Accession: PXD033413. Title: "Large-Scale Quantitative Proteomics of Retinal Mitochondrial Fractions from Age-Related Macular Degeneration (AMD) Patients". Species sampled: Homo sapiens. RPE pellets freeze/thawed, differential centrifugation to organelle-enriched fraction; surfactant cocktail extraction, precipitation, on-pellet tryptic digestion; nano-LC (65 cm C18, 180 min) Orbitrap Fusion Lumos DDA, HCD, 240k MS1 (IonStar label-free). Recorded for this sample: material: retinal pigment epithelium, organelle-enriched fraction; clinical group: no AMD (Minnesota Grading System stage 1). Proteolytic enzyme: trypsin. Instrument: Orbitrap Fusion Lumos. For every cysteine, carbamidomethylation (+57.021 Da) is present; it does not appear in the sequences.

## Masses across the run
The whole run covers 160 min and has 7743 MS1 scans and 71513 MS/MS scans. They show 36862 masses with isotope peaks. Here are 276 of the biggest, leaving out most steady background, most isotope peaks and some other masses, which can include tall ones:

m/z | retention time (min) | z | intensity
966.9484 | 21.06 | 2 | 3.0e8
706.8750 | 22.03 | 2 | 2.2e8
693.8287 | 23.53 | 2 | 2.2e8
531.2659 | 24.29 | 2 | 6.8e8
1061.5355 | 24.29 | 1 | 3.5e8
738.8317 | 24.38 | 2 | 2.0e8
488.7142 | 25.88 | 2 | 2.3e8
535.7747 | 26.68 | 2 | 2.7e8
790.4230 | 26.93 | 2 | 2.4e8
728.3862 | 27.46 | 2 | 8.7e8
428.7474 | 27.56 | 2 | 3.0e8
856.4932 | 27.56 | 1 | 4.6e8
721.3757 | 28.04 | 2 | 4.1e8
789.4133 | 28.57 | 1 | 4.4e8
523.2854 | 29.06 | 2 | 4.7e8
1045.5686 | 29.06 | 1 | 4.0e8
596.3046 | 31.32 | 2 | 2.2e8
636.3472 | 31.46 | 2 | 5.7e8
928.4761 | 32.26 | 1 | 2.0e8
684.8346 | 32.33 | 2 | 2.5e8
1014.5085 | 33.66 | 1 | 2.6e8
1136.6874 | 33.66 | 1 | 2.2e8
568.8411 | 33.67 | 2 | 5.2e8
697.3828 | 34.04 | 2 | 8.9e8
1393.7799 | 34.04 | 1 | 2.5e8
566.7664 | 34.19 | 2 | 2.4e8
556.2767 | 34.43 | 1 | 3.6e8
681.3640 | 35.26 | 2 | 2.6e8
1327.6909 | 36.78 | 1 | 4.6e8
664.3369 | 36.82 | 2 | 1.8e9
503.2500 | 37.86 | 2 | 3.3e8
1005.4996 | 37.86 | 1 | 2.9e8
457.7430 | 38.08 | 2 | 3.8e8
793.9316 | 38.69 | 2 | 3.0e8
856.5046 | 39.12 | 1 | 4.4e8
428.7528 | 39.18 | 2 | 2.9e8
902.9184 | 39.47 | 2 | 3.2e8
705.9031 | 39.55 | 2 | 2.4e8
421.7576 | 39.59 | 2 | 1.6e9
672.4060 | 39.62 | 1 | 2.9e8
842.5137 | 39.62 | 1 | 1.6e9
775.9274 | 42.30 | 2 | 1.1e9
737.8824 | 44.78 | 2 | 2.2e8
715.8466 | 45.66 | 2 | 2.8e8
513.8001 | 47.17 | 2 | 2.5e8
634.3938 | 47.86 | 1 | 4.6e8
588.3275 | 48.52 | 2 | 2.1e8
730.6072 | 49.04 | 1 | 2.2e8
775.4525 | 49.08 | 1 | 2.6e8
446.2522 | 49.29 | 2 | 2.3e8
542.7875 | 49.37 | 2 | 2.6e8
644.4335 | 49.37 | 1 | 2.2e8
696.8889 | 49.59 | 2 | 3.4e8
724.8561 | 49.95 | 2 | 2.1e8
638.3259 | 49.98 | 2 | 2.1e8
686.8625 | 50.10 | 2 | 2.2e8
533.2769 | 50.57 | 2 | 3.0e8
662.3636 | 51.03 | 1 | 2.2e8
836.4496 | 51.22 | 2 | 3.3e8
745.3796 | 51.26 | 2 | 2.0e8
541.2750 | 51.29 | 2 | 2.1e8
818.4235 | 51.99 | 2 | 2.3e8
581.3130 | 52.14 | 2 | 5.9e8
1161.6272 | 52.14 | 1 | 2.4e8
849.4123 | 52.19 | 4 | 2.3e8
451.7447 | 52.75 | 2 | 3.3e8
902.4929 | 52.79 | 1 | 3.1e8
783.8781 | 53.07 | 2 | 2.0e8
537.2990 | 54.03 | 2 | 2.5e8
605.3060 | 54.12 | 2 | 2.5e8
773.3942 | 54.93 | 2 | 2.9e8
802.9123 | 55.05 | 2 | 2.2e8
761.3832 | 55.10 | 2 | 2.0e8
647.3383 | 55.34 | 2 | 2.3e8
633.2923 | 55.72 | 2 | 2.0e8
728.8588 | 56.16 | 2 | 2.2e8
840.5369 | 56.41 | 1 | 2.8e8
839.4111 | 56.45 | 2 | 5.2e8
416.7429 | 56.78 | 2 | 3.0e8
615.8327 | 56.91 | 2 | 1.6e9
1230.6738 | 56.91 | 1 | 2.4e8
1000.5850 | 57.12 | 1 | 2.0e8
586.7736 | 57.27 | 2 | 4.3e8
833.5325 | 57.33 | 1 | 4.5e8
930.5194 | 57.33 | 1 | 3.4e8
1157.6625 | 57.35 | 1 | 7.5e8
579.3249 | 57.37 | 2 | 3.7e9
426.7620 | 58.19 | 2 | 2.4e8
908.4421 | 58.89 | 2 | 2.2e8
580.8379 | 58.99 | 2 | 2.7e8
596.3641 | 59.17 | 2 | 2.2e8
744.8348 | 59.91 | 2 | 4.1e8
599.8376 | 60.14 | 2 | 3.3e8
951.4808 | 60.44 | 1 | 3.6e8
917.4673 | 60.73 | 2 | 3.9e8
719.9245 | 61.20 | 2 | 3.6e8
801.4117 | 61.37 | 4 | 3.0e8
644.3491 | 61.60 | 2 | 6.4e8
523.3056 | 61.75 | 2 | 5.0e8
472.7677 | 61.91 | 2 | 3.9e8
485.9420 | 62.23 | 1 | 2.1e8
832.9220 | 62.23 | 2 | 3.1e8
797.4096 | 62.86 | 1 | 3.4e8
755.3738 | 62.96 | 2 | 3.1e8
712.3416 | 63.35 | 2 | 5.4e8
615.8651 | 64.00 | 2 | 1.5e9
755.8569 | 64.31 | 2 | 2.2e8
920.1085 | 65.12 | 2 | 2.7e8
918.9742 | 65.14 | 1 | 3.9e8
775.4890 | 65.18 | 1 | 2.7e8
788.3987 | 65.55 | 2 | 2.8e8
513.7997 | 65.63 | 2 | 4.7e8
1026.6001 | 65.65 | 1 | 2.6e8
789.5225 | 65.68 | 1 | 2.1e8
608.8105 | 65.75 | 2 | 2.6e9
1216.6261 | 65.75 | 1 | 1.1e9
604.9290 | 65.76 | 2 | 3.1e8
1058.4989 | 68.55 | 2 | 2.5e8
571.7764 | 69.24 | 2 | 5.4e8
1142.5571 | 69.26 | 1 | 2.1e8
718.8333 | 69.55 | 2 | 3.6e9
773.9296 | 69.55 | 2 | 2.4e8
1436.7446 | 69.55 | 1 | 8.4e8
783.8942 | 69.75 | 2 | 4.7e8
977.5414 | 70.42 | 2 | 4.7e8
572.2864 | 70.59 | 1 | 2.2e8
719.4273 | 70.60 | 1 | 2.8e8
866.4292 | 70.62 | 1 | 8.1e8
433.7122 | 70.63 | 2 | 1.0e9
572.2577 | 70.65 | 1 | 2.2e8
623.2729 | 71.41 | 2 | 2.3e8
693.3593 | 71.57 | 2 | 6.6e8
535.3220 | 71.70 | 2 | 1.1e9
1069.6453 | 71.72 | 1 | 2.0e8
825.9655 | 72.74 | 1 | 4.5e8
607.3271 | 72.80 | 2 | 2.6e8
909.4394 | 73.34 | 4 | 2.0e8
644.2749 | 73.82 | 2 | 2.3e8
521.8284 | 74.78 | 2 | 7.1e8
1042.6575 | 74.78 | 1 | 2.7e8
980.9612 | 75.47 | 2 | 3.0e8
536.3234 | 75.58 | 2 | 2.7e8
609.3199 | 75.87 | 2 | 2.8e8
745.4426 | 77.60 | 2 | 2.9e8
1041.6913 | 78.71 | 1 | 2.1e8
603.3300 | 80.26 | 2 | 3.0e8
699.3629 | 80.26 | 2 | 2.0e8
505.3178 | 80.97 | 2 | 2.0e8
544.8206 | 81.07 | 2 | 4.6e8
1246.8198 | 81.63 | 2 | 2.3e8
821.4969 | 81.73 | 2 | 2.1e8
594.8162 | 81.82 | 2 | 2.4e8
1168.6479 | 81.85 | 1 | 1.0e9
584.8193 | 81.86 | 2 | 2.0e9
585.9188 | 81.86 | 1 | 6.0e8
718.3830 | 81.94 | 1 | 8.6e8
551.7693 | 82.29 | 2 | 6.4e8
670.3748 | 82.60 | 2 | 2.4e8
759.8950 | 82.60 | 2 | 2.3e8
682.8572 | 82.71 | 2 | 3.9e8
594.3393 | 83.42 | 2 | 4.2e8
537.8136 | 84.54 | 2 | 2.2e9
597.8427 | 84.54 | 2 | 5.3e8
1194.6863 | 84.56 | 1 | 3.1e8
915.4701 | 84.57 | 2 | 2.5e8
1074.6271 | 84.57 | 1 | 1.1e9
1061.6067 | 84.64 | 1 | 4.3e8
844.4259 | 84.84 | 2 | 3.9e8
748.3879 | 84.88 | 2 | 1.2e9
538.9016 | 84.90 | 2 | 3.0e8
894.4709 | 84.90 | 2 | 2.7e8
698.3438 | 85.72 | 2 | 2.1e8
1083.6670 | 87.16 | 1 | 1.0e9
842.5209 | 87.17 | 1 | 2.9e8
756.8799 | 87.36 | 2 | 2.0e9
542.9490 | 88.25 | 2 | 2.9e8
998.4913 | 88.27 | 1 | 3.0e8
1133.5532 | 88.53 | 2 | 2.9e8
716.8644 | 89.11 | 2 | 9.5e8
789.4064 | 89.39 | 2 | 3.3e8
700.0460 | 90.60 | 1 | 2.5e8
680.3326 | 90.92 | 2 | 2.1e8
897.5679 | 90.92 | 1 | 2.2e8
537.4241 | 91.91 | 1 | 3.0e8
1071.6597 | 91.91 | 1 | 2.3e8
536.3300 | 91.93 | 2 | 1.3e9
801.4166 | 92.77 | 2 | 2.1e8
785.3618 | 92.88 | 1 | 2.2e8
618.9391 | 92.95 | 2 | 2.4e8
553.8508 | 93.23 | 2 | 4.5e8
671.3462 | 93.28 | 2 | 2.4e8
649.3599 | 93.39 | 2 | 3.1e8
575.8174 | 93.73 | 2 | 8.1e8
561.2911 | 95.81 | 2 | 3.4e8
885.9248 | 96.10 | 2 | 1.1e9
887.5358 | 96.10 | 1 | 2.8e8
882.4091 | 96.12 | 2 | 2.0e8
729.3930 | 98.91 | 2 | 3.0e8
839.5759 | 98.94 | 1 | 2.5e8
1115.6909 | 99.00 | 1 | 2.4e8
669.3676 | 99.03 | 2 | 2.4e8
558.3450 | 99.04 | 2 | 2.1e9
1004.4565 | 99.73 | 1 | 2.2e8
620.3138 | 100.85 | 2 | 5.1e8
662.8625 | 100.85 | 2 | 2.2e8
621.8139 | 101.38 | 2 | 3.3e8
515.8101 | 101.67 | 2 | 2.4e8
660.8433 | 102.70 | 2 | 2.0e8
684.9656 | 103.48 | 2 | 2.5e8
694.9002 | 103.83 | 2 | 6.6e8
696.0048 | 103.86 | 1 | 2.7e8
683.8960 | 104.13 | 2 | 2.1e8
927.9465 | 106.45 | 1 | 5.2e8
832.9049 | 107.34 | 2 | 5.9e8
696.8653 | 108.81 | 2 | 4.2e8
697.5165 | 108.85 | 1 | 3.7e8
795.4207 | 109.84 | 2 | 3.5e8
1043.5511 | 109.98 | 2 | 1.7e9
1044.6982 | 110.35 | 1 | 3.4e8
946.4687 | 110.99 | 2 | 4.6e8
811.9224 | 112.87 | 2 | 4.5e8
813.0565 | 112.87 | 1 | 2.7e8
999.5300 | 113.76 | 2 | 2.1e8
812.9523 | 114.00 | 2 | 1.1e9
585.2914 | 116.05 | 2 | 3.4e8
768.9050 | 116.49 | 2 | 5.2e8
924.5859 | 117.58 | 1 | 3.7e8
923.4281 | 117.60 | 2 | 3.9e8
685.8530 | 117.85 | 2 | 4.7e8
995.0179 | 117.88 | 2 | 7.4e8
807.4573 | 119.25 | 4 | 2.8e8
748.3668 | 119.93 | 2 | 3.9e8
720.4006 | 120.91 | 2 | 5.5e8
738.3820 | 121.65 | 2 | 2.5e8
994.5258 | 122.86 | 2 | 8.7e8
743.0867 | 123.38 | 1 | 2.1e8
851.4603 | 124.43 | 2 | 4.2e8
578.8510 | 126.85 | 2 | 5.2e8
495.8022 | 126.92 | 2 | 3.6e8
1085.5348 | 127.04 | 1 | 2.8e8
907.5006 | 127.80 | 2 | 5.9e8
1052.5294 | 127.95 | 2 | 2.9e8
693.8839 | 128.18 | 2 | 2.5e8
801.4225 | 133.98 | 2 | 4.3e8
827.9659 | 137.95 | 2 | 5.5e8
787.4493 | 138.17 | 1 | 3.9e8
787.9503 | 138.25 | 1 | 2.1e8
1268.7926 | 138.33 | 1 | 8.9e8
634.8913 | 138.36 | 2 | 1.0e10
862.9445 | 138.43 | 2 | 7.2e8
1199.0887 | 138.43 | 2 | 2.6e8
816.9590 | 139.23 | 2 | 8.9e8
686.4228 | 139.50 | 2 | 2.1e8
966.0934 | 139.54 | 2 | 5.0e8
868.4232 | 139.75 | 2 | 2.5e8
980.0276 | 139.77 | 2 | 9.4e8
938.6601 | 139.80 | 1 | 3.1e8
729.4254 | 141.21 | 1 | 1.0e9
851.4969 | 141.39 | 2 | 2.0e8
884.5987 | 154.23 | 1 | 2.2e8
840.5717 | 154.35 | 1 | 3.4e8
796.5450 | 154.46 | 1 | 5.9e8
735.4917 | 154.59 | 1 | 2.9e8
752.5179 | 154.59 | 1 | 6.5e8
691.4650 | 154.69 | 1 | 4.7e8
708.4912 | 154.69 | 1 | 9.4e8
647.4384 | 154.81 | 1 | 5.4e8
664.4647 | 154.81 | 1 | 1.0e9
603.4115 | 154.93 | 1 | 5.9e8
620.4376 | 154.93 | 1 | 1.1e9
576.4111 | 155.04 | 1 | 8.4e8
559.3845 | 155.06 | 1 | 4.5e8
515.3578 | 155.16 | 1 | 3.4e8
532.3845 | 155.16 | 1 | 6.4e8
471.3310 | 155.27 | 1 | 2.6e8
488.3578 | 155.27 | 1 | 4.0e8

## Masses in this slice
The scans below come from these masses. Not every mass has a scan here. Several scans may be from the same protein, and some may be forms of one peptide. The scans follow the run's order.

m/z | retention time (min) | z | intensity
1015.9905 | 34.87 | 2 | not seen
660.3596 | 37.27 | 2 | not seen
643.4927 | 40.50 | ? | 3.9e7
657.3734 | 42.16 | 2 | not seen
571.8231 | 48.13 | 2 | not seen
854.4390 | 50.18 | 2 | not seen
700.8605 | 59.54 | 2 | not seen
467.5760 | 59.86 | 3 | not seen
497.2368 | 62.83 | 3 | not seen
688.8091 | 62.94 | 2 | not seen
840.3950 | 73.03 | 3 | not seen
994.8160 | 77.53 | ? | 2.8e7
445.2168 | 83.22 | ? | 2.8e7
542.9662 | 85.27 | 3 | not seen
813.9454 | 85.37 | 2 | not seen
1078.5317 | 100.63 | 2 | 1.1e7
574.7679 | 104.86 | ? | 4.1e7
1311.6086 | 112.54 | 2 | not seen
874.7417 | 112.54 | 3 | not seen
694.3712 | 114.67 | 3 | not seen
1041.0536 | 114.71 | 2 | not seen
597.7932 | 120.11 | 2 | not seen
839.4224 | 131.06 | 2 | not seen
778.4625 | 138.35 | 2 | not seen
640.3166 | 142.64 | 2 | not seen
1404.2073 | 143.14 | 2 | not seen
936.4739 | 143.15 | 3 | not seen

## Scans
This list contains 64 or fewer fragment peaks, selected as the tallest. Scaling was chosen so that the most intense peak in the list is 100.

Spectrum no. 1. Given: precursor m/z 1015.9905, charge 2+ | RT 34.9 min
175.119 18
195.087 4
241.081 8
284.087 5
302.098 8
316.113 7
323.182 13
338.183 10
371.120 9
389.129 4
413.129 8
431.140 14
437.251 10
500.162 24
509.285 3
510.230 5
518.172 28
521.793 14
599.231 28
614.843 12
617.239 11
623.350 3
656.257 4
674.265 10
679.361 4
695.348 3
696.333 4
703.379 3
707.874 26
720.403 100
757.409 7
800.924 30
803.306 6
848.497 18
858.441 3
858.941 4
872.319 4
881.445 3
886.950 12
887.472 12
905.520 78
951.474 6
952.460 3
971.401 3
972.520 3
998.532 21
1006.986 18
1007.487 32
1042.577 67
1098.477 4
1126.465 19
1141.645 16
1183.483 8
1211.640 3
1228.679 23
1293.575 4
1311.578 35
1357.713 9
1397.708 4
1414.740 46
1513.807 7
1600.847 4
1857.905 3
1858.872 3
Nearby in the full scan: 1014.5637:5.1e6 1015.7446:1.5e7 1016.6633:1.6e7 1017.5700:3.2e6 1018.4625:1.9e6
Ion assignments: 175.119 -> y1 | 195.087 -> internal-HG | 241.081 -> b2-H2O | 284.087 -> internal-EGD-H2O | 302.098 -> internal-EGD | 316.113 -> b3 | 323.182 -> internal-HGK | 338.183 -> y2 | 389.129 -> internal-EGDS | 413.129 -> b4-H2O | 431.140 -> b4 | 437.251 -> y3 | 500.162 -> b5-H2O | 518.172 -> b5 | 521.793 -> y9++ | 599.231 -> b6-H2O | 614.843 -> y11++ | 617.239 -> b6 | 623.350 -> y5 | 656.257 -> b7-H2O | 674.265 -> b7 | 679.361 -> y12++ | 703.379 -> y6-NH3 | 707.874 -> y13++ | 720.403 -> y6 | 757.409 -> y14++ | 800.924 -> y15++ | 803.306 -> b8 | 848.497 -> y7 | 858.441 -> y16++ | 858.941 -> y16++ 13C | 872.319 -> b9-H2O | 886.950 -> y17++ | 905.520 -> y8 | 951.474 -> y18++ | 971.401 -> b10-H2O | 1006.986 -> precursor-H2O++ | 1007.487 -> precursor-NH3++ | 1042.577 -> y9 | 1126.465 -> b11 | 1141.645 -> y10 | 1183.483 -> b12 | 1228.679 -> y11 | 1293.575 -> b13-H2O | 1311.578 -> b13 | 1357.713 -> y12 | 1397.708 -> y13-NH3 | 1414.740 -> y13 | 1513.807 -> y14 | 1600.847 -> y15
Putative peptide: (+42.01)-SEGDSVGESVHGKPSVVYR
Match probability: 0.99
Source protein: Protein RER1 (RER1, O15258)

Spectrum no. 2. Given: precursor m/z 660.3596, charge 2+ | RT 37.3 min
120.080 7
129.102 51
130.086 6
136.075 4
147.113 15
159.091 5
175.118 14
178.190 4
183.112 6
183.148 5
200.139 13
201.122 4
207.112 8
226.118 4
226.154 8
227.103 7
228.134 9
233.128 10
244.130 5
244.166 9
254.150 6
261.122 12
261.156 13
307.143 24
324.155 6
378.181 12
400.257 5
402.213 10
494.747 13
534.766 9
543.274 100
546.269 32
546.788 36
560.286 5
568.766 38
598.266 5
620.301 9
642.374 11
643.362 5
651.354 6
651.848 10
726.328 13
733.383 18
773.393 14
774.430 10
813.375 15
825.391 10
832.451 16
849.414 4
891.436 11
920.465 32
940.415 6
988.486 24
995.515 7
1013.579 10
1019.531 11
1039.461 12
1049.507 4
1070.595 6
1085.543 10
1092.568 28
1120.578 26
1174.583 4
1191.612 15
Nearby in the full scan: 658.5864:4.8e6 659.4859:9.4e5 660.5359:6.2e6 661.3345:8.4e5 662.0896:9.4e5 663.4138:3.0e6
Ion assignments: 120.080 -> immonium F | 129.102 -> y1-H2O | 130.086 -> y1-NH3 | 147.113 -> y1 | 183.112 -> b2-NH3 | 200.139 -> b2 | 307.143 -> y2 | 378.181 -> y3 | 400.257 -> b4 | 546.269 -> y5 | 651.354 -> precursor-H2O++ | 651.848 -> precursor-NH3++ | 773.393 -> y7 | 920.465 -> y8 | 1013.579 -> b10 | 1019.531 -> y9 | 1120.578 -> y10 | 1174.583 -> y11-NH3 | 1191.612 -> y11
Putative peptide: KATVFLNPAACK
Match probability: 0.99
Source protein: Acylglycerol kinase, mitochondrial (AGK, Q53H12)

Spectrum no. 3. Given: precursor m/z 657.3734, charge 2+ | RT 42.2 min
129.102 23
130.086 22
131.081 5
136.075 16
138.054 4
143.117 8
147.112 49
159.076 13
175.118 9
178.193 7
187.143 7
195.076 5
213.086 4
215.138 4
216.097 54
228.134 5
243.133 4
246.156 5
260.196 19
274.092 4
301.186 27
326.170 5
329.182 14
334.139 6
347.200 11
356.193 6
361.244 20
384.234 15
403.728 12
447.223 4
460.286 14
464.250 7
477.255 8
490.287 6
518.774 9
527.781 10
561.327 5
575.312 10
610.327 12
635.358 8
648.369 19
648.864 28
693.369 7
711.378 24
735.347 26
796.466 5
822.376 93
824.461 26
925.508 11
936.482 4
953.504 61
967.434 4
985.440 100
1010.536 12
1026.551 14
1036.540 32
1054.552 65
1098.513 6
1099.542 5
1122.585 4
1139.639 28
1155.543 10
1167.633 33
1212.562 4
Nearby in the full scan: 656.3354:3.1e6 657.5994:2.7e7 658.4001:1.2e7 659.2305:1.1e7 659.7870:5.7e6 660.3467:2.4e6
Ion assignments: nothing assigned
Putative peptide: unassigned
Some peaks fit a peptide that may have been co-isolated: TGGLYSCDITAR, charge 2, m/z 657.31; its peaks: 159.076 -> b2 | 175.118 -> y1 | 216.097 -> b3 | 246.156 -> y2 | 329.182 -> b4 | 460.286 -> y4 | 575.312 -> y5 | 735.347 -> y6 | 822.376 -> y7 | 985.440 -> y8 | 1155.543 -> y10 | 1212.562 -> y11

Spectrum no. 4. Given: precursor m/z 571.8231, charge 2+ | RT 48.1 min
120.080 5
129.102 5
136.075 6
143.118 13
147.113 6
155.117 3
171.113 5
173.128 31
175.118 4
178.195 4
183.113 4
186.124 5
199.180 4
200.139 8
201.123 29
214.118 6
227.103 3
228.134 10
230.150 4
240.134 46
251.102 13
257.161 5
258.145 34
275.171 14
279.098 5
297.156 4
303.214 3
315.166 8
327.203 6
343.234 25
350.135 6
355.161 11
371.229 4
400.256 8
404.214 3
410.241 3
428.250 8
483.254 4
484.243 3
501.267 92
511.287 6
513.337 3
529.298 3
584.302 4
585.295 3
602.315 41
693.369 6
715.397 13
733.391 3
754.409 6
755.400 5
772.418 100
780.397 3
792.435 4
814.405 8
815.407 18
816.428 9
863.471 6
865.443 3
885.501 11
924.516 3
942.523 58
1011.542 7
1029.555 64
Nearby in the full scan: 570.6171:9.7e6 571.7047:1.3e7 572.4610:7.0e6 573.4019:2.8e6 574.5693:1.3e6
Ion assignments: 129.102 -> y1-H2O | 143.118 -> internal-GL-CO | 147.113 -> y1 | 171.113 -> internal-GL | 173.128 -> a2 | 183.113 -> b2-H2O | 201.123 -> b2 | 227.103 -> internal-PE | 228.134 -> internal-GLG | 230.150 -> a3 | 240.134 -> b3-H2O | 257.161 -> y2-H2O | 258.145 -> b3 | 275.171 -> y2 | 315.166 -> internal-SGLG | 343.234 -> a4 | 355.161 -> internal-PEQ | 371.229 -> b4 | 400.256 -> a5 | 404.214 -> y3 | 410.241 -> b5-H2O | 428.250 -> b5 | 483.254 -> y4-H2O | 484.243 -> y4-NH3 | 501.267 -> y4 | 584.302 -> y5-H2O | 602.315 -> y5 | 715.397 -> y6 | 754.409 -> y7-H2O | 772.418 -> y7 | 885.501 -> y8 | 924.516 -> y9-H2O | 942.523 -> y9 | 1011.542 -> y10-H2O | 1029.555 -> y10
Putative peptide: ISGLGLTPEQK
Match probability: 0.99
Source protein: Apoptosis-inducing factor 1, mitochondrial (AIFM1, O95831)
Probable second peptide in the scan: DYAVQQYVR, charge 2, m/z 571.28; its peaks: 175.118 -> y1 | 279.098 -> b2 | 350.135 -> b3 | 693.369 -> y5 | 792.435 -> y6 | 863.471 -> y7

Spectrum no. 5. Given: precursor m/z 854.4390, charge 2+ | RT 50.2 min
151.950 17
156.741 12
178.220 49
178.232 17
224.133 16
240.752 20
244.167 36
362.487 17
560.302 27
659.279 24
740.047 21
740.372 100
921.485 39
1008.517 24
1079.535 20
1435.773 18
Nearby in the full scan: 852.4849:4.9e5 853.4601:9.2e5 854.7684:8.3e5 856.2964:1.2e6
Ion assignments: 244.167 -> y2 | 921.485 -> y9 | 1008.517 -> y10 | 1079.535 -> y11
Putative peptide: ALSGGGSVASPPPSPAMPK
Match probability: 0.60
Other candidates: anything else (confidence 0.40)
Source protein: GRB10-interacting GYF protein 1 (GIGYF1, O75420), if the peptide is right

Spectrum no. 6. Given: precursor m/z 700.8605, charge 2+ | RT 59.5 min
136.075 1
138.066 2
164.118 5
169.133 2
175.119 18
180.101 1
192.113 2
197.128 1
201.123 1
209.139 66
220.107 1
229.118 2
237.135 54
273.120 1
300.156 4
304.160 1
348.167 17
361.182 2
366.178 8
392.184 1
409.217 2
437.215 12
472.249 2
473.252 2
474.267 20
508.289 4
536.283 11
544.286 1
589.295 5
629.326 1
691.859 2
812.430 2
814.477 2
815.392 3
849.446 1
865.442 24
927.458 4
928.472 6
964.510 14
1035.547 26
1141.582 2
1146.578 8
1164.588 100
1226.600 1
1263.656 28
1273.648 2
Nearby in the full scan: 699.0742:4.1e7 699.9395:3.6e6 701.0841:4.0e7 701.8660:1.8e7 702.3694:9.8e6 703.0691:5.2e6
Ion assignments: 136.075 -> immonium Y | 175.119 -> y1 | 201.123 -> internal-VE-CO | 209.139 -> a2 | 229.118 -> internal-VE | 237.135 -> b2 | 273.120 -> y2-NH3 | 300.156 -> internal-VEA | 348.167 -> b3-H2O | 361.182 -> y3 | 366.178 -> b3 | 392.184 -> internal-YID | 409.217 -> a4 | 437.215 -> b4 | 474.267 -> y4 | 508.289 -> a5 | 536.283 -> b5 | 589.295 -> y5 | 691.859 -> precursor-H2O++ | 812.430 -> b7 | 865.442 -> y7 | 927.458 -> b8 | 964.510 -> y8 | 1035.547 -> y9 | 1146.578 -> y10-H2O | 1164.588 -> y10 | 1226.600 -> b11 | 1263.656 -> y11
Putative peptide: HVEAVYIDIADR
Match probability: 0.99
Source protein: Phosphatidylinositol transfer protein alpha isoform (PITPNA, Q00169)

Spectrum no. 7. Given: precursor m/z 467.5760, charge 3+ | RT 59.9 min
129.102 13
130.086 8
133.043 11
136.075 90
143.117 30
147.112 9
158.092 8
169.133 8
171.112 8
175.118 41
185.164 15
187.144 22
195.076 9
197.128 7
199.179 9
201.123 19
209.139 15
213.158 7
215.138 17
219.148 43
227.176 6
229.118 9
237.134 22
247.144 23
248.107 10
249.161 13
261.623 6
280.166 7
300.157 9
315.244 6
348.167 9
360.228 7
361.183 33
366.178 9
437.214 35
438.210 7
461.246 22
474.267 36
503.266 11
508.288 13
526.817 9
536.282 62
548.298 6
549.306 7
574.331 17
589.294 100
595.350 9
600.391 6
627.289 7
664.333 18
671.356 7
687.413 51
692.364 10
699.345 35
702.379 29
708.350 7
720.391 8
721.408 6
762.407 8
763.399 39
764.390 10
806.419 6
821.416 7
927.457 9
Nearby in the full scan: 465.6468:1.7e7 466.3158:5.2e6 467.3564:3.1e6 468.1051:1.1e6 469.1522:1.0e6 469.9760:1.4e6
The same neutral mass as scan 6, in a different charge state and at about the same time. The peaks in common include that scan's b3, b4, b5, b8, y1, y3, y4 and y5.
Ion assignments: 136.075 -> immonium Y | 143.117 -> internal-AV-CO | 158.092 -> y1-NH3 | 171.112 -> internal-AV | 175.118 -> y1 | 201.123 -> internal-VE-CO | 209.139 -> a2 | 229.118 -> internal-VE | 237.134 -> b2 | 300.157 -> internal-VEA | 348.167 -> b3-H2O | 361.183 -> y3 | 366.178 -> b3 | 437.214 -> b4 | 474.267 -> y4 | 508.288 -> a5 | 536.282 -> b5 | 589.294 -> y5 | 671.356 -> a6 | 699.345 -> b6 | 702.379 -> y6 | 927.457 -> b8
Putative peptide: HVEAVYIDIADR
Match probability: 0.99
Source protein: Phosphatidylinositol transfer protein alpha isoform (PITPNA, Q00169)

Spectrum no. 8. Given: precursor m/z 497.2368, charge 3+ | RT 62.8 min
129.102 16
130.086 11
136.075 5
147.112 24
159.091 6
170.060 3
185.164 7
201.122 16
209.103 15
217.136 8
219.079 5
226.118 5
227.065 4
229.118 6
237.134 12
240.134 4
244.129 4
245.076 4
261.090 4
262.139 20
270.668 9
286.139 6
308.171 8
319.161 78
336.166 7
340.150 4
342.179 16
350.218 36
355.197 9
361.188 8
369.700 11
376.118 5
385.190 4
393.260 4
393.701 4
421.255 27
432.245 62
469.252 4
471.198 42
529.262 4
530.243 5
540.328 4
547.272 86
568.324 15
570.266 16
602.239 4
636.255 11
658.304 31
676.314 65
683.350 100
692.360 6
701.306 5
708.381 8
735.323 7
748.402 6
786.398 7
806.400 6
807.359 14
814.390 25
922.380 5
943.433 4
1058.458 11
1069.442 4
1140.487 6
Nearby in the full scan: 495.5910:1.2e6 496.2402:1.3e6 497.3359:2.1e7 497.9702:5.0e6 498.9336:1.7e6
Ion assignments: 129.102 -> y1-H2O | 130.086 -> y1-NH3 | 147.112 -> y1 | 185.164 -> a2 | 201.122 -> internal-DL-CO | 209.103 -> internal-HA | 227.065 -> internal-ED-H2O | 229.118 -> internal-DL | 237.134 -> internal-VH | 244.129 -> y2-H2O | 245.076 -> internal-ED | 261.090 -> internal-ME | 262.139 -> y2 | 286.139 -> internal-DLG | 308.171 -> internal-VHA | 319.161 -> y3 | 342.179 -> b6++ | 350.218 -> b3 | 376.118 -> internal-DME | 393.260 -> a4 | 421.255 -> b4 | 432.245 -> y4 | 471.198 -> internal-HAFD | 529.262 -> y5-H2O | 530.243 -> y5-NH3 | 540.328 -> a5 | 547.272 -> y5 | 568.324 -> b5 | 658.304 -> y6-H2O | 676.314 -> y6 | 683.350 -> b6 | 786.398 -> a7 | 807.359 -> y7 | 814.390 -> b7 | 922.380 -> y8 | 943.433 -> b8 | 1058.458 -> b9 | 1069.442 -> y9 | 1140.487 -> y10
Putative peptide: IVHAFDMEDLGDK
Match probability: 0.99
Source protein: CDGSH iron-sulfur domain-containing protein 1 (CISD1, Q9NZ45)

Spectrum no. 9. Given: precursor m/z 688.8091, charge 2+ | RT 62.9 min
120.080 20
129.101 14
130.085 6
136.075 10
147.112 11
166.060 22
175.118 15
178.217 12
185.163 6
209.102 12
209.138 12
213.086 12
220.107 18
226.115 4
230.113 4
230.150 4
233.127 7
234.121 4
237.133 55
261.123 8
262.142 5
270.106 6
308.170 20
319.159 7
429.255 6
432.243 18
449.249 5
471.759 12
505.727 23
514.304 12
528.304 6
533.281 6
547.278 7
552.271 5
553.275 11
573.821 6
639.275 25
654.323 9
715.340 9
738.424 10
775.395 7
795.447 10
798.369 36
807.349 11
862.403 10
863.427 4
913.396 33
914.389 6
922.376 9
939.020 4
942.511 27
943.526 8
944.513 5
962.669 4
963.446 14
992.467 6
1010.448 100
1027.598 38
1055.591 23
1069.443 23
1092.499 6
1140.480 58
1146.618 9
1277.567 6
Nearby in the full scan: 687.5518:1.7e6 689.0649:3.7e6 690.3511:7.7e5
Compared with scan 8, the neutral mass is about 113.08 Da lighter. The peaks in common include scan 8's y1, y3, y4, y7, y8, y9 and y10. Shifted by that mass: scan 8's b3 to 237.133 (b2 here), b4 to 308.170 (b3 here).
Ion assignments: 120.080 -> immonium F | 129.101 -> y1-H2O | 130.085 -> y1-NH3 | 147.112 -> y1 | 209.138 -> a2 | 237.133 -> b2 | 308.170 -> b3 | 319.159 -> y3 | 432.243 -> y4 | 639.275 -> y11++ | 807.349 -> y7 | 922.376 -> y8 | 1069.443 -> y9 | 1140.480 -> y10
Putative peptide: VHAFDMEDLGDK
Match probability: 0.99
Source protein: CDGSH iron-sulfur domain-containing protein 1 (CISD1, Q9NZ45)

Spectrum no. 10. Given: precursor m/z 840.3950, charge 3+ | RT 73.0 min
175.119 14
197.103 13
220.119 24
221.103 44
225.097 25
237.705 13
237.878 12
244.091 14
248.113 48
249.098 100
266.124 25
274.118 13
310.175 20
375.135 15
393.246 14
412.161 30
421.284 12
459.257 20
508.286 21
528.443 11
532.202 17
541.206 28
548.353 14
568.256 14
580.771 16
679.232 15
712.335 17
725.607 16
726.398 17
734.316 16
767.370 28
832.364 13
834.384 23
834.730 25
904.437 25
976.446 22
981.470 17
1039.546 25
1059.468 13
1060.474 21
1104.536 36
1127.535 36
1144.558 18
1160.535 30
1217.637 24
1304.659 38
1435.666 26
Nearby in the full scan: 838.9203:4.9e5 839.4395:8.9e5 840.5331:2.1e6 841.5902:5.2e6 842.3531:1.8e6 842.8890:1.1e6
Ion assignments: 197.103 -> internal-HS-CO | 225.097 -> internal-HS | 244.091 -> internal-QD | 248.113 -> b2-H2O | 249.098 -> b2-NH3 | 266.124 -> b2 | 393.246 -> y3 | 412.161 -> b3-NH3 | 508.286 -> y4 | 541.206 -> b4-NH3 | 767.370 -> y6 | 834.384 -> precursor-H2O+++ | 834.730 -> precursor-NH3+++ | 904.437 -> y7 | 981.470 -> y18++ | 1104.536 -> y9 | 1127.535 -> y20++ | 1217.637 -> y10 | 1304.659 -> y11
Putative peptide: QHYESGAASFHSLSLHMQDFVK
Match probability: 0.90
Source protein: Prenylcysteine oxidase 1-like (PCYOX1L, Q8NBM8)

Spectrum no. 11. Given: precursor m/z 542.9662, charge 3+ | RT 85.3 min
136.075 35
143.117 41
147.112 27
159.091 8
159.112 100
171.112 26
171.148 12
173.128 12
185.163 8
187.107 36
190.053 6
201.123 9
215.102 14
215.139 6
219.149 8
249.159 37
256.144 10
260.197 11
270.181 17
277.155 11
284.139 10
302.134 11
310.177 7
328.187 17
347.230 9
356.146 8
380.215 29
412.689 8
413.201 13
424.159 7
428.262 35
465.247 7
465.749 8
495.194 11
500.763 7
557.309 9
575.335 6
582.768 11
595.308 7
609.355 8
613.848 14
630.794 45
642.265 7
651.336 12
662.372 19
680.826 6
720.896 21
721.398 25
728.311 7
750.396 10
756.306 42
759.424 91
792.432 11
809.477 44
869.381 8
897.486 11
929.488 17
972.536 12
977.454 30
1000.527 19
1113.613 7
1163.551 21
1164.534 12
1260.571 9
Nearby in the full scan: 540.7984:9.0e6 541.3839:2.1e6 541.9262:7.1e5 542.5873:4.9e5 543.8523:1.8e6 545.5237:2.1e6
Ion assignments: 147.112 -> y1 | 159.112 -> a2 | 187.107 -> b2 | 260.197 -> y2 | 302.134 -> b3 | 328.187 -> internal-DVL | 465.247 -> y8++ | 465.749 -> y8++ 13C | 500.763 -> y9++ | 557.309 -> y10++ | 609.355 -> b6-H2O | 613.848 -> y11++ | 720.896 -> y13++ | 721.398 -> y13++ 13C | 792.432 -> y7 | 929.488 -> y8 | 1000.527 -> y9 | 1113.613 -> y10
Putative peptide: SVDVLLAHCTASLIK
Match probability: 0.99
Source protein: Anion exchange transporter (SLC26A7, Q8TE54)

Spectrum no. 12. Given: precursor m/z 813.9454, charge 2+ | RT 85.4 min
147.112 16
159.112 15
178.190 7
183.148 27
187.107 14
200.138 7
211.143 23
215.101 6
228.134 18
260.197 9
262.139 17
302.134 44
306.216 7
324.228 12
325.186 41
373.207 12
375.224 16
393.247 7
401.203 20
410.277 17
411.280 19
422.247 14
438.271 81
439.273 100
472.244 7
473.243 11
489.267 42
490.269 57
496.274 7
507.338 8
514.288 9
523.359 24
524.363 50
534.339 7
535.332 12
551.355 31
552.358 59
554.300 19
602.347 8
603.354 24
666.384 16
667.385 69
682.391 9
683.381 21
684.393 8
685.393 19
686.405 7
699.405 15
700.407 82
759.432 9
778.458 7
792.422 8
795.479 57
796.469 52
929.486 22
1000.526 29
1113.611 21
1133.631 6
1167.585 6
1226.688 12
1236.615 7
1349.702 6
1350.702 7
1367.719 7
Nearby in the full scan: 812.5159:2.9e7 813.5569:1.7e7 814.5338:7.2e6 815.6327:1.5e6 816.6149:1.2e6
Same neutral mass as scan 11, at another charge and at about the same time. The peaks in common include scan 11's b2, b3, y1, y2, y7, y8, y9 and y10.
Ion assignments: 147.112 -> y1 | 159.112 -> a2 | 187.107 -> b2 | 260.197 -> y2 | 302.134 -> b3 | 373.207 -> a4 | 401.203 -> b4 | 496.274 -> b5-H2O | 514.288 -> b5 | 792.422 -> y7 | 929.486 -> y8 | 1000.526 -> y9 | 1113.611 -> y10 | 1167.585 -> b11 | 1226.688 -> y11 | 1236.615 -> b12-H2O | 1349.702 -> b13-H2O | 1350.702 -> b13-H2O 13C | 1367.719 -> b13
Putative peptide: SVDVLLAHCTASLIK
Match probability: 0.99
Source protein: Anion exchange transporter (SLC26A7, Q8TE54)

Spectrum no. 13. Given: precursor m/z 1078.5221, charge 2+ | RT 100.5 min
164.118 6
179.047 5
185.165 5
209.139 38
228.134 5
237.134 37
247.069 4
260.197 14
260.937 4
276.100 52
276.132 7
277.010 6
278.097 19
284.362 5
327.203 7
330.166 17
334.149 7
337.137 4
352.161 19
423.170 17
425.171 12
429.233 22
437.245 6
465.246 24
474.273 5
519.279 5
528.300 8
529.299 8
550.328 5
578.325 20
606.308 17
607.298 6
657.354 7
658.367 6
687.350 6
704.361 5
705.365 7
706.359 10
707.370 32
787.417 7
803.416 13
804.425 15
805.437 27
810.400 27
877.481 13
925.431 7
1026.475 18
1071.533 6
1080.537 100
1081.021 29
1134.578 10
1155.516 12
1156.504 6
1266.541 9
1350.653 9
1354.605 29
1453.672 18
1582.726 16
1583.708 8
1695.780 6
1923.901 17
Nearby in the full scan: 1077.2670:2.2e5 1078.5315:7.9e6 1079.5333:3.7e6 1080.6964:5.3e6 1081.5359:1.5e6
Ion assignments: 260.197 -> y2 | 330.166 -> b3 | 704.361 -> y5 | 705.365 -> y5 13C
Putative peptide: VTEMMKKFCAQPWEEIK isolated at M+1
Match probability: 0.70
Other candidates: anything else (confidence 0.30)
Source protein: Ectonucleoside triphosphate diphosphohydrolase 1 (ENTPD1, P49961), if the peptide is right

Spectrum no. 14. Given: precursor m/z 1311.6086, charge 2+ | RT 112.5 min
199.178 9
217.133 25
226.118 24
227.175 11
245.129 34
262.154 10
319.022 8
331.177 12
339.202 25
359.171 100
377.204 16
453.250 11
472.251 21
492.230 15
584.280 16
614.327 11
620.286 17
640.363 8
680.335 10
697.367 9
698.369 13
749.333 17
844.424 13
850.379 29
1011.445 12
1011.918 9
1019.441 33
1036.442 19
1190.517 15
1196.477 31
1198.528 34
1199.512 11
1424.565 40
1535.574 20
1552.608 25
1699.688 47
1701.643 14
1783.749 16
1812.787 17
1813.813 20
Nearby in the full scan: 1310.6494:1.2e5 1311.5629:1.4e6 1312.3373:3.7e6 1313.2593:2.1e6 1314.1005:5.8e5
Ion assignments: 199.178 -> a2 | 217.133 -> internal-PF-CO | 226.118 -> internal-PQ | 227.175 -> b2 | 245.129 -> internal-PF | 339.202 -> internal-PQL | 359.171 -> internal-PFN | 377.204 -> y3 | 492.230 -> y4 | 584.280 -> internal-PFNPQ | 614.327 -> internal-PQLFQ | 620.286 -> y5 | 697.367 -> internal-PFNPQL | 749.333 -> y6 | 850.379 -> y7 | 1019.441 -> y17++ | 1036.442 -> y9 | 1196.477 -> y10 | 1198.528 -> y20++ | 1424.565 -> y12 | 1535.574 -> y13-NH3 | 1552.608 -> y13 | 1699.688 -> y14 | 1812.787 -> y15
Putative peptide: LLPFNPQLFQNNCGETEQDTEK
Match probability: 0.99
Source protein: Endonuclease domain-containing 1 protein (ENDOD1, O94919)

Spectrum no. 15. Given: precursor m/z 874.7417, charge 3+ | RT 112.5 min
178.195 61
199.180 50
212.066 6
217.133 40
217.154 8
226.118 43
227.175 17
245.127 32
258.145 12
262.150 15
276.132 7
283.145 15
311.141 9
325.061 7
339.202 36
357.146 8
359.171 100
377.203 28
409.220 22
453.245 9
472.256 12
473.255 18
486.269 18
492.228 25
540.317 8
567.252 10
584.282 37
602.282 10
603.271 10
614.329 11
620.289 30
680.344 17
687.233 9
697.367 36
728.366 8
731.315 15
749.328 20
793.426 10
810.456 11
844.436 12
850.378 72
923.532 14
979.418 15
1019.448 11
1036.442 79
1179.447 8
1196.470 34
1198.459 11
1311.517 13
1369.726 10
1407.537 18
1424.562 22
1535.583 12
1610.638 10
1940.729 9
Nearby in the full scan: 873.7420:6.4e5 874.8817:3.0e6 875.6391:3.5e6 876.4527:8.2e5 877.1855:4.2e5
Same neutral mass as scan 14, in a different charge state and at about the same time. The peaks in common include that scan's y4, y5, y6, y7, y9, y10, y12 and y17++.
Ion assignments: 199.180 -> a2 | 217.133 -> internal-PF-CO | 226.118 -> internal-PQ | 227.175 -> b2 | 245.127 -> internal-PF | 258.145 -> y2-H2O | 276.132 -> internal-FQ | 339.202 -> internal-PQL | 359.171 -> internal-PFN | 377.203 -> y3 | 453.245 -> internal-NPQL | 472.256 -> internal-LPFN | 486.269 -> internal-PQLF | 492.228 -> y4 | 584.282 -> internal-PFNPQ | 602.282 -> y5-H2O | 603.271 -> y5-NH3 | 614.329 -> internal-PQLFQ | 620.289 -> y5 | 697.367 -> internal-PFNPQL | 731.315 -> y6-H2O | 749.328 -> y6 | 793.426 -> b7-NH3 | 810.456 -> b7 | 850.378 -> y7 | 923.532 -> b8 | 979.418 -> y8 | 1019.448 -> y17++ | 1036.442 -> y9 | 1179.447 -> y10-NH3 | 1196.470 -> y10 | 1407.537 -> y12-NH3 | 1424.562 -> y12 | 1535.583 -> y13-NH3
Putative peptide: LLPFNPQLFQNNCGETEQDTEK
Match probability: 0.99
Source protein: Endonuclease domain-containing 1 protein (ENDOD1, O94919)

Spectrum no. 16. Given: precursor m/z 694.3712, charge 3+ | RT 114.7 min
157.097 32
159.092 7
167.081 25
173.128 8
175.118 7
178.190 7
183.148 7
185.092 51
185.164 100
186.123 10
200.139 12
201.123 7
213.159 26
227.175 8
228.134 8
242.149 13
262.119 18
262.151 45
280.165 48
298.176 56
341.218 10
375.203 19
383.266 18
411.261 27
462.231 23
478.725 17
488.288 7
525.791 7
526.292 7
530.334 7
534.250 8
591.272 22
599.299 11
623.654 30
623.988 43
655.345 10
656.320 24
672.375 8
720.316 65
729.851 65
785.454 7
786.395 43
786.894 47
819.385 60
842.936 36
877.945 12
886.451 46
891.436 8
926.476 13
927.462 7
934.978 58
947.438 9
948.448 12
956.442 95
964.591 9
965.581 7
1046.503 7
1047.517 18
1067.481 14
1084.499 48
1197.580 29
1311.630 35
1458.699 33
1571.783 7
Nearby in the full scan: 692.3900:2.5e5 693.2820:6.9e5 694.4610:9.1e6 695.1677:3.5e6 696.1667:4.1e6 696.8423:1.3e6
Ion assignments: 157.097 -> internal-PS-CO | 167.081 -> internal-PS-H2O | 173.128 -> internal-SL-CO | 175.118 -> y1 | 185.092 -> internal-PS | 185.164 -> a2 | 200.139 -> internal-NL-CO | 201.123 -> internal-SL | 213.159 -> b2 | 227.175 -> internal-LL | 228.134 -> internal-NL | 242.149 -> internal-LQ | 262.119 -> internal-FN | 262.151 -> y2 | 280.165 -> internal-PSL-H2O | 298.176 -> internal-PSL | 375.203 -> internal-LFN | 411.261 -> internal-PSLL | 462.231 -> y4 | 478.725 -> y8++ | 488.288 -> internal-LLFN | 591.272 -> y5 | 599.299 -> y10++ | 623.654 -> y16+++ | 623.988 -> y16+++ 13C | 656.320 -> y11++ | 672.375 -> internal-PSLLFN | 720.316 -> y6 | 729.851 -> y12++ | 786.395 -> y13++ | 786.894 -> y13++ 13C | 819.385 -> y7 | 842.936 -> y14++ | 877.945 -> y15-NH3++ | 886.451 -> y15++ | 934.978 -> y16++ | 956.442 -> y8 | 1067.481 -> y9-NH3 | 1084.499 -> y9 | 1197.580 -> y10 | 1311.630 -> y11 | 1458.699 -> y12 | 1571.783 -> y13
Putative peptide: IVPSLLFNLQHVEEAESR
Match probability: 0.99
Source protein: Protein EFR3 homolog B (EFR3B, Q9Y2G0)

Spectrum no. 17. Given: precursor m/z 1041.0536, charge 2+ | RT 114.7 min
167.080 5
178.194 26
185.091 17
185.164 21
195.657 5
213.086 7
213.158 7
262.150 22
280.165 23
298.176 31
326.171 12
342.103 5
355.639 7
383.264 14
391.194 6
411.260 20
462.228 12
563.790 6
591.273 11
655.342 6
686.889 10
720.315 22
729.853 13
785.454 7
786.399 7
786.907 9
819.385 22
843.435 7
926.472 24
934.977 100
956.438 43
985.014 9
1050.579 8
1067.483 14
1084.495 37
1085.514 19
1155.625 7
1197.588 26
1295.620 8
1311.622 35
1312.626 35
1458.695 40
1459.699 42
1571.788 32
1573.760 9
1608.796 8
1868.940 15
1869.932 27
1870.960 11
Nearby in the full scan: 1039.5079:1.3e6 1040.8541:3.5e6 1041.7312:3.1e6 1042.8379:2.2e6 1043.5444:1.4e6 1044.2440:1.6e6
The same neutral mass as scan 16, in a different charge state and at about the same time. Shared peaks include scan 16's y9, y10, y11, y12, y12++, y13, y13++ and y16++.
Ion assignments: 167.080 -> internal-PS-H2O | 185.091 -> internal-PS | 185.164 -> a2 | 213.158 -> b2 | 262.150 -> y2 | 280.165 -> internal-PSL-H2O | 298.176 -> internal-PSL | 391.194 -> y3 | 411.260 -> internal-PSLL | 462.228 -> y4 | 591.273 -> y5 | 720.315 -> y6 | 729.853 -> y12++ | 786.399 -> y13++ | 786.907 -> y13++ 13C | 819.385 -> y7 | 926.472 -> y16-NH3++ | 934.977 -> y16++ | 956.438 -> y8 | 1067.483 -> y9-NH3 | 1084.495 -> y9 | 1197.588 -> y10 | 1311.622 -> y11 | 1312.626 -> y11 13C | 1458.695 -> y12 | 1459.699 -> y12 13C | 1571.788 -> y13 | 1868.940 -> y16 | 1869.932 -> y16 13C
Putative peptide: IVPSLLFNLQHVEEAESR
Match probability: 0.99
Source protein: Protein EFR3 homolog B (EFR3B, Q9Y2G0)

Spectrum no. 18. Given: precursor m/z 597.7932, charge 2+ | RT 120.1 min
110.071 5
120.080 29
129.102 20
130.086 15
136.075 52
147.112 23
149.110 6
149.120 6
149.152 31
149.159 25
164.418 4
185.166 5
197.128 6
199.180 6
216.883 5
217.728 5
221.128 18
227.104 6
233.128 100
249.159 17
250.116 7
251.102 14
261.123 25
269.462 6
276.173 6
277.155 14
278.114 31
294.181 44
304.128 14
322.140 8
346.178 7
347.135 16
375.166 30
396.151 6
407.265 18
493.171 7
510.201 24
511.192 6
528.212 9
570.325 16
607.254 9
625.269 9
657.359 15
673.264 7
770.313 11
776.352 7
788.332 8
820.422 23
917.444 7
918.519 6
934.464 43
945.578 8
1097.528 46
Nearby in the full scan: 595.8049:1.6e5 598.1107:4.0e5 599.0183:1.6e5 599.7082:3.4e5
Ion assignments: 120.080 -> immonium F | 129.102 -> y1-H2O | 130.086 -> y1-NH3 | 136.075 -> immonium Y | 147.112 -> y1 | 233.128 -> a2 | 250.116 -> internal-YN-CO | 251.102 -> internal-YS | 261.123 -> b2 | 277.155 -> y2-NH3 | 278.114 -> internal-YN | 294.181 -> y2 | 375.166 -> b3 | 407.265 -> y3 | 570.325 -> y4 | 607.254 -> b5-H2O | 657.359 -> y5 | 770.313 -> b6-H2O | 788.332 -> b6 | 820.422 -> y6 | 917.444 -> y7-NH3 | 934.464 -> y7 | 1097.528 -> y8
Putative peptide: PYNYSYIFK
Match probability: 0.99
Source protein: Ras-related protein Rab-14 (RAB14, P61106)

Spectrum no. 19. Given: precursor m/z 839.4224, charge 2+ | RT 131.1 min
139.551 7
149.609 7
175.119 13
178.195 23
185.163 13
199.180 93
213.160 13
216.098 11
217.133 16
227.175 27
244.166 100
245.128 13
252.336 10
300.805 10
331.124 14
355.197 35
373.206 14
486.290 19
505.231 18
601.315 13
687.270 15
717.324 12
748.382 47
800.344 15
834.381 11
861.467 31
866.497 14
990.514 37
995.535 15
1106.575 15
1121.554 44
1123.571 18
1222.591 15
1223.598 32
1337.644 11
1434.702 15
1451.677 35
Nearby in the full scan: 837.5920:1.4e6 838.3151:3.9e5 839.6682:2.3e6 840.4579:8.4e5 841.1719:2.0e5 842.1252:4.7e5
Ion assignments: 199.180 -> a2 | 216.098 -> internal-NT | 227.175 -> b2 | 244.166 -> y2 | 331.124 -> internal-DNT | 355.197 -> y3-H2O | 373.206 -> y3 | 486.290 -> y4 | 505.231 -> internal-EIFD | 601.315 -> y5 | 717.324 -> y12-H2O++ | 748.382 -> y6 | 800.344 -> b7-NH3 | 861.467 -> y7 | 990.514 -> y8 | 1121.554 -> y9 | 1222.591 -> y10 | 1434.702 -> b12 | 1451.677 -> y12
Putative peptide: LLDNTMEIFDIEPK
Match probability: 0.99
Source protein: FERM, ARHGEF and pleckstrin domain-containing protein 2 (FARP2, O94887)

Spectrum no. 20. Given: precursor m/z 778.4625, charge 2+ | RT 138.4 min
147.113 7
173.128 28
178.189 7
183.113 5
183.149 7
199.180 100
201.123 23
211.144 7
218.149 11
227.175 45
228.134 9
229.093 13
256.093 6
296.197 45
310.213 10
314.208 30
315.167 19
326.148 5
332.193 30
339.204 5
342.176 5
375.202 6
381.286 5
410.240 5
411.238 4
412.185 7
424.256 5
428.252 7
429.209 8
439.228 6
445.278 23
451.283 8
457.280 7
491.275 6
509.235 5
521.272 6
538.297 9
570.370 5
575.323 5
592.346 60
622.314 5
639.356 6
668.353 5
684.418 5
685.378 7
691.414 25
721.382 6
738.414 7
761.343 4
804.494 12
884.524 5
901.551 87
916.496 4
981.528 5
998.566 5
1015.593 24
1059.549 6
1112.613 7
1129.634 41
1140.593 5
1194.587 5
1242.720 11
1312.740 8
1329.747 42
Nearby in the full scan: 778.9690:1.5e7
Ion assignments: 147.113 -> y1 | 183.149 -> internal-PL-CO | 199.180 -> a2 | 201.123 -> y2-NH3 | 211.144 -> internal-PL | 218.149 -> y2 | 227.175 -> b2 | 228.134 -> internal-IN | 229.093 -> internal-NN | 296.197 -> b3-H2O | 310.213 -> internal-PLV | 314.208 -> b3 | 315.167 -> y3-NH3 | 326.148 -> internal-NNP | 332.193 -> y3 | 342.176 -> internal-INN | 375.202 -> internal-FLN | 424.256 -> internal-NPLV | 428.252 -> y4-NH3 | 429.209 -> internal-SINN | 439.228 -> internal-INNP | 445.278 -> y4 | 451.283 -> y8++ | 457.280 -> internal-PLVF | 570.370 -> internal-PLVFL | 575.323 -> y5-NH3 | 592.346 -> y5 | 691.414 -> y6 | 804.494 -> y7 | 884.524 -> y8-NH3 | 901.551 -> y8 | 998.566 -> y9-NH3 | 1015.593 -> y9 | 1112.613 -> y10-NH3 | 1129.634 -> y10 | 1242.720 -> y11 | 1329.747 -> y12
Putative peptide: IISINNPLVFLNAK
Match probability: 0.99
Source protein: Anion exchange transporter (SLC26A7, Q8TE54)

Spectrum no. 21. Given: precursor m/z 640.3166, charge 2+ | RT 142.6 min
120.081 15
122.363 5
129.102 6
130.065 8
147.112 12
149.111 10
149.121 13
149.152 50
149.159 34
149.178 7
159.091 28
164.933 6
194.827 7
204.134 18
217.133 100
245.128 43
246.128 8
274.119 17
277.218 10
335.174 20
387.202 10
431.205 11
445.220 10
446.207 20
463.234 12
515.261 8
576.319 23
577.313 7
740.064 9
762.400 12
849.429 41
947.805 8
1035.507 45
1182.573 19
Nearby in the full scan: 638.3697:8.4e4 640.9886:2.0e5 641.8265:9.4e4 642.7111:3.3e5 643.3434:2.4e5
Ion assignments: 120.081 -> immonium F | 129.102 -> y1-H2O | 147.112 -> y1 | 159.091 -> immonium W | 204.134 -> y2 | 217.133 -> a2 | 245.128 -> b2 | 274.119 -> internal-WS | 335.174 -> y3 | 387.202 -> internal-SWL | 431.205 -> b3 | 445.220 -> y4-H2O | 446.207 -> y4-NH3 | 463.234 -> y4 | 515.261 -> internal-SWLQ | 576.319 -> y5 | 762.400 -> y6 | 849.429 -> y7 | 1035.507 -> y8 | 1182.573 -> y9
Putative peptide: PFWSWLQMGK
Match probability: 0.99
Source protein: Dolichyl-phosphate beta-glucosyltransferase (ALG5, Q9Y673)

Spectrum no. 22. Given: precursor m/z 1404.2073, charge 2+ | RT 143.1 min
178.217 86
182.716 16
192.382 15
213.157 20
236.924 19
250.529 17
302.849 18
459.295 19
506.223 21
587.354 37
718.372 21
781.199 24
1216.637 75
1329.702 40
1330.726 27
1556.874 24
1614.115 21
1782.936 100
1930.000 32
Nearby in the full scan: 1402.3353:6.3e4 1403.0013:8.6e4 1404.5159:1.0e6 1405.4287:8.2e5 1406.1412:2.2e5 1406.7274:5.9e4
Ion assignments: 213.157 -> b2 | 459.295 -> y4 | 506.223 -> internal-LDNY | 587.354 -> y5 | 718.372 -> b6 | 1216.637 -> y11 | 1329.702 -> y12 | 1556.874 -> y14 | 1782.936 -> y16 | 1930.000 -> y17
Putative peptide: VLLDNYCFPENLLGMQEAIQQAIK
Match probability: 0.90
Source protein: Retinol-binding protein 3 (RBP3, P10745)

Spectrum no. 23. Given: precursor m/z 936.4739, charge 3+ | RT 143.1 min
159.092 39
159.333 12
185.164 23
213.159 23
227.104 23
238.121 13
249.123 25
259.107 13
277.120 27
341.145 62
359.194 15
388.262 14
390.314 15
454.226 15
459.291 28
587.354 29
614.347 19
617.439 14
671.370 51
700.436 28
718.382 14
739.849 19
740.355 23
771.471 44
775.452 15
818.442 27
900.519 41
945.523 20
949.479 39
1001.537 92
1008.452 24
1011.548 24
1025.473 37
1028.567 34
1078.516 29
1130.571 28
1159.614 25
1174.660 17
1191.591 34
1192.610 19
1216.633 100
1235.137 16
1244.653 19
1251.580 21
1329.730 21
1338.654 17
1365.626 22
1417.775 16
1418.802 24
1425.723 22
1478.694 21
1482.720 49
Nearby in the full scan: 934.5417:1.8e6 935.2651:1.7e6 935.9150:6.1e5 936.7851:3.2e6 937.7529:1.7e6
The same neutral mass as scan 22, in a different charge state and at about the same time. The peaks in common include that scan's b2, b6, y4, y5, y11 and y12.
Ion assignments: 185.164 -> a2 | 213.159 -> b2 | 341.145 -> internal-PEN | 459.291 -> y4 | 587.354 -> y5 | 700.436 -> y6 | 718.382 -> b6 | 771.471 -> y7 | 900.519 -> y8 | 1008.452 -> b8-NH3 | 1011.548 -> y9-NH3 | 1025.473 -> b8 | 1028.567 -> y9 | 1159.614 -> y10 | 1216.633 -> y11 | 1251.580 -> b10 | 1329.730 -> y12 | 1365.626 -> b11 | 1478.694 -> b12
Putative peptide: VLLDNYCFPENLLGMQEAIQQAIK
Match probability: 0.99
Source protein: Retinol-binding protein 3 (RBP3, P10745)

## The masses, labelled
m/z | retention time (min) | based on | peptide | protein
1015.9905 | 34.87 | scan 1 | (+42.01)-SEGDSVGESVHGKPSVVYR | RER1
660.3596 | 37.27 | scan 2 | KATVFLNPAACK | AGK
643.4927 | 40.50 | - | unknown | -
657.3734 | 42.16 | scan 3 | unknown | -
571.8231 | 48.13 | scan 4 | ISGLGLTPEQK | AIFM1
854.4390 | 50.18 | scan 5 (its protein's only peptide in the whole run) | ALSGGGSVASPPPSPAMPK (uncertain) | GIGYF1, if the peptide is right (rests on one peptide)
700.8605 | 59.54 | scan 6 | HVEAVYIDIADR | PITPNA
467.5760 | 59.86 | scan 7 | HVEAVYIDIADR | PITPNA
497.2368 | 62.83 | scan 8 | IVHAFDMEDLGDK | CISD1
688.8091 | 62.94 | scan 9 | VHAFDMEDLGDK | CISD1
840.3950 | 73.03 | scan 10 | QHYESGAASFHSLSLHMQDFVK | PCYOX1L
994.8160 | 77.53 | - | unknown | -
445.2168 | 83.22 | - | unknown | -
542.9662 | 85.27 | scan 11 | SVDVLLAHCTASLIK | SLC26A7
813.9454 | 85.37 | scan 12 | SVDVLLAHCTASLIK | SLC26A7
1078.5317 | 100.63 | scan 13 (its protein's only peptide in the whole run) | VTEMMKKFCAQPWEEIK isolated at M+1 (uncertain) | ENTPD1, if the peptide is right (rests on one peptide)
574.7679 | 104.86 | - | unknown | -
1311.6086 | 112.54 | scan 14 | LLPFNPQLFQNNCGETEQDTEK | ENDOD1
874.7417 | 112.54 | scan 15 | LLPFNPQLFQNNCGETEQDTEK | ENDOD1
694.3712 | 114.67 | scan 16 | IVPSLLFNLQHVEEAESR | EFR3B
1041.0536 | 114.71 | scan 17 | IVPSLLFNLQHVEEAESR | EFR3B
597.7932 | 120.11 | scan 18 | PYNYSYIFK | RAB14
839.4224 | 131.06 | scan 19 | LLDNTMEIFDIEPK | FARP2
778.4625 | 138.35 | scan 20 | IISINNPLVFLNAK | SLC26A7
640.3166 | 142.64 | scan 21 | PFWSWLQMGK | ALG5
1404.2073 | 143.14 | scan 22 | VLLDNYCFPENLLGMQEAIQQAIK | RBP3
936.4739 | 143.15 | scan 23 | VLLDNYCFPENLLGMQEAIQQAIK | RBP3

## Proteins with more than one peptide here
- Scans 8 and 9: 2 peptides of CDGSH iron-sulfur domain-containing protein 1 (CISD1, Q9NZ45). These scans cover residues 56-68 of its 108 residues.
- Scans 11, 12 and 20: 2 peptides of Anion exchange transporter (SLC26A7, Q8TE54). These scans cover residues 504-517 and 601-615 of its 656 residues.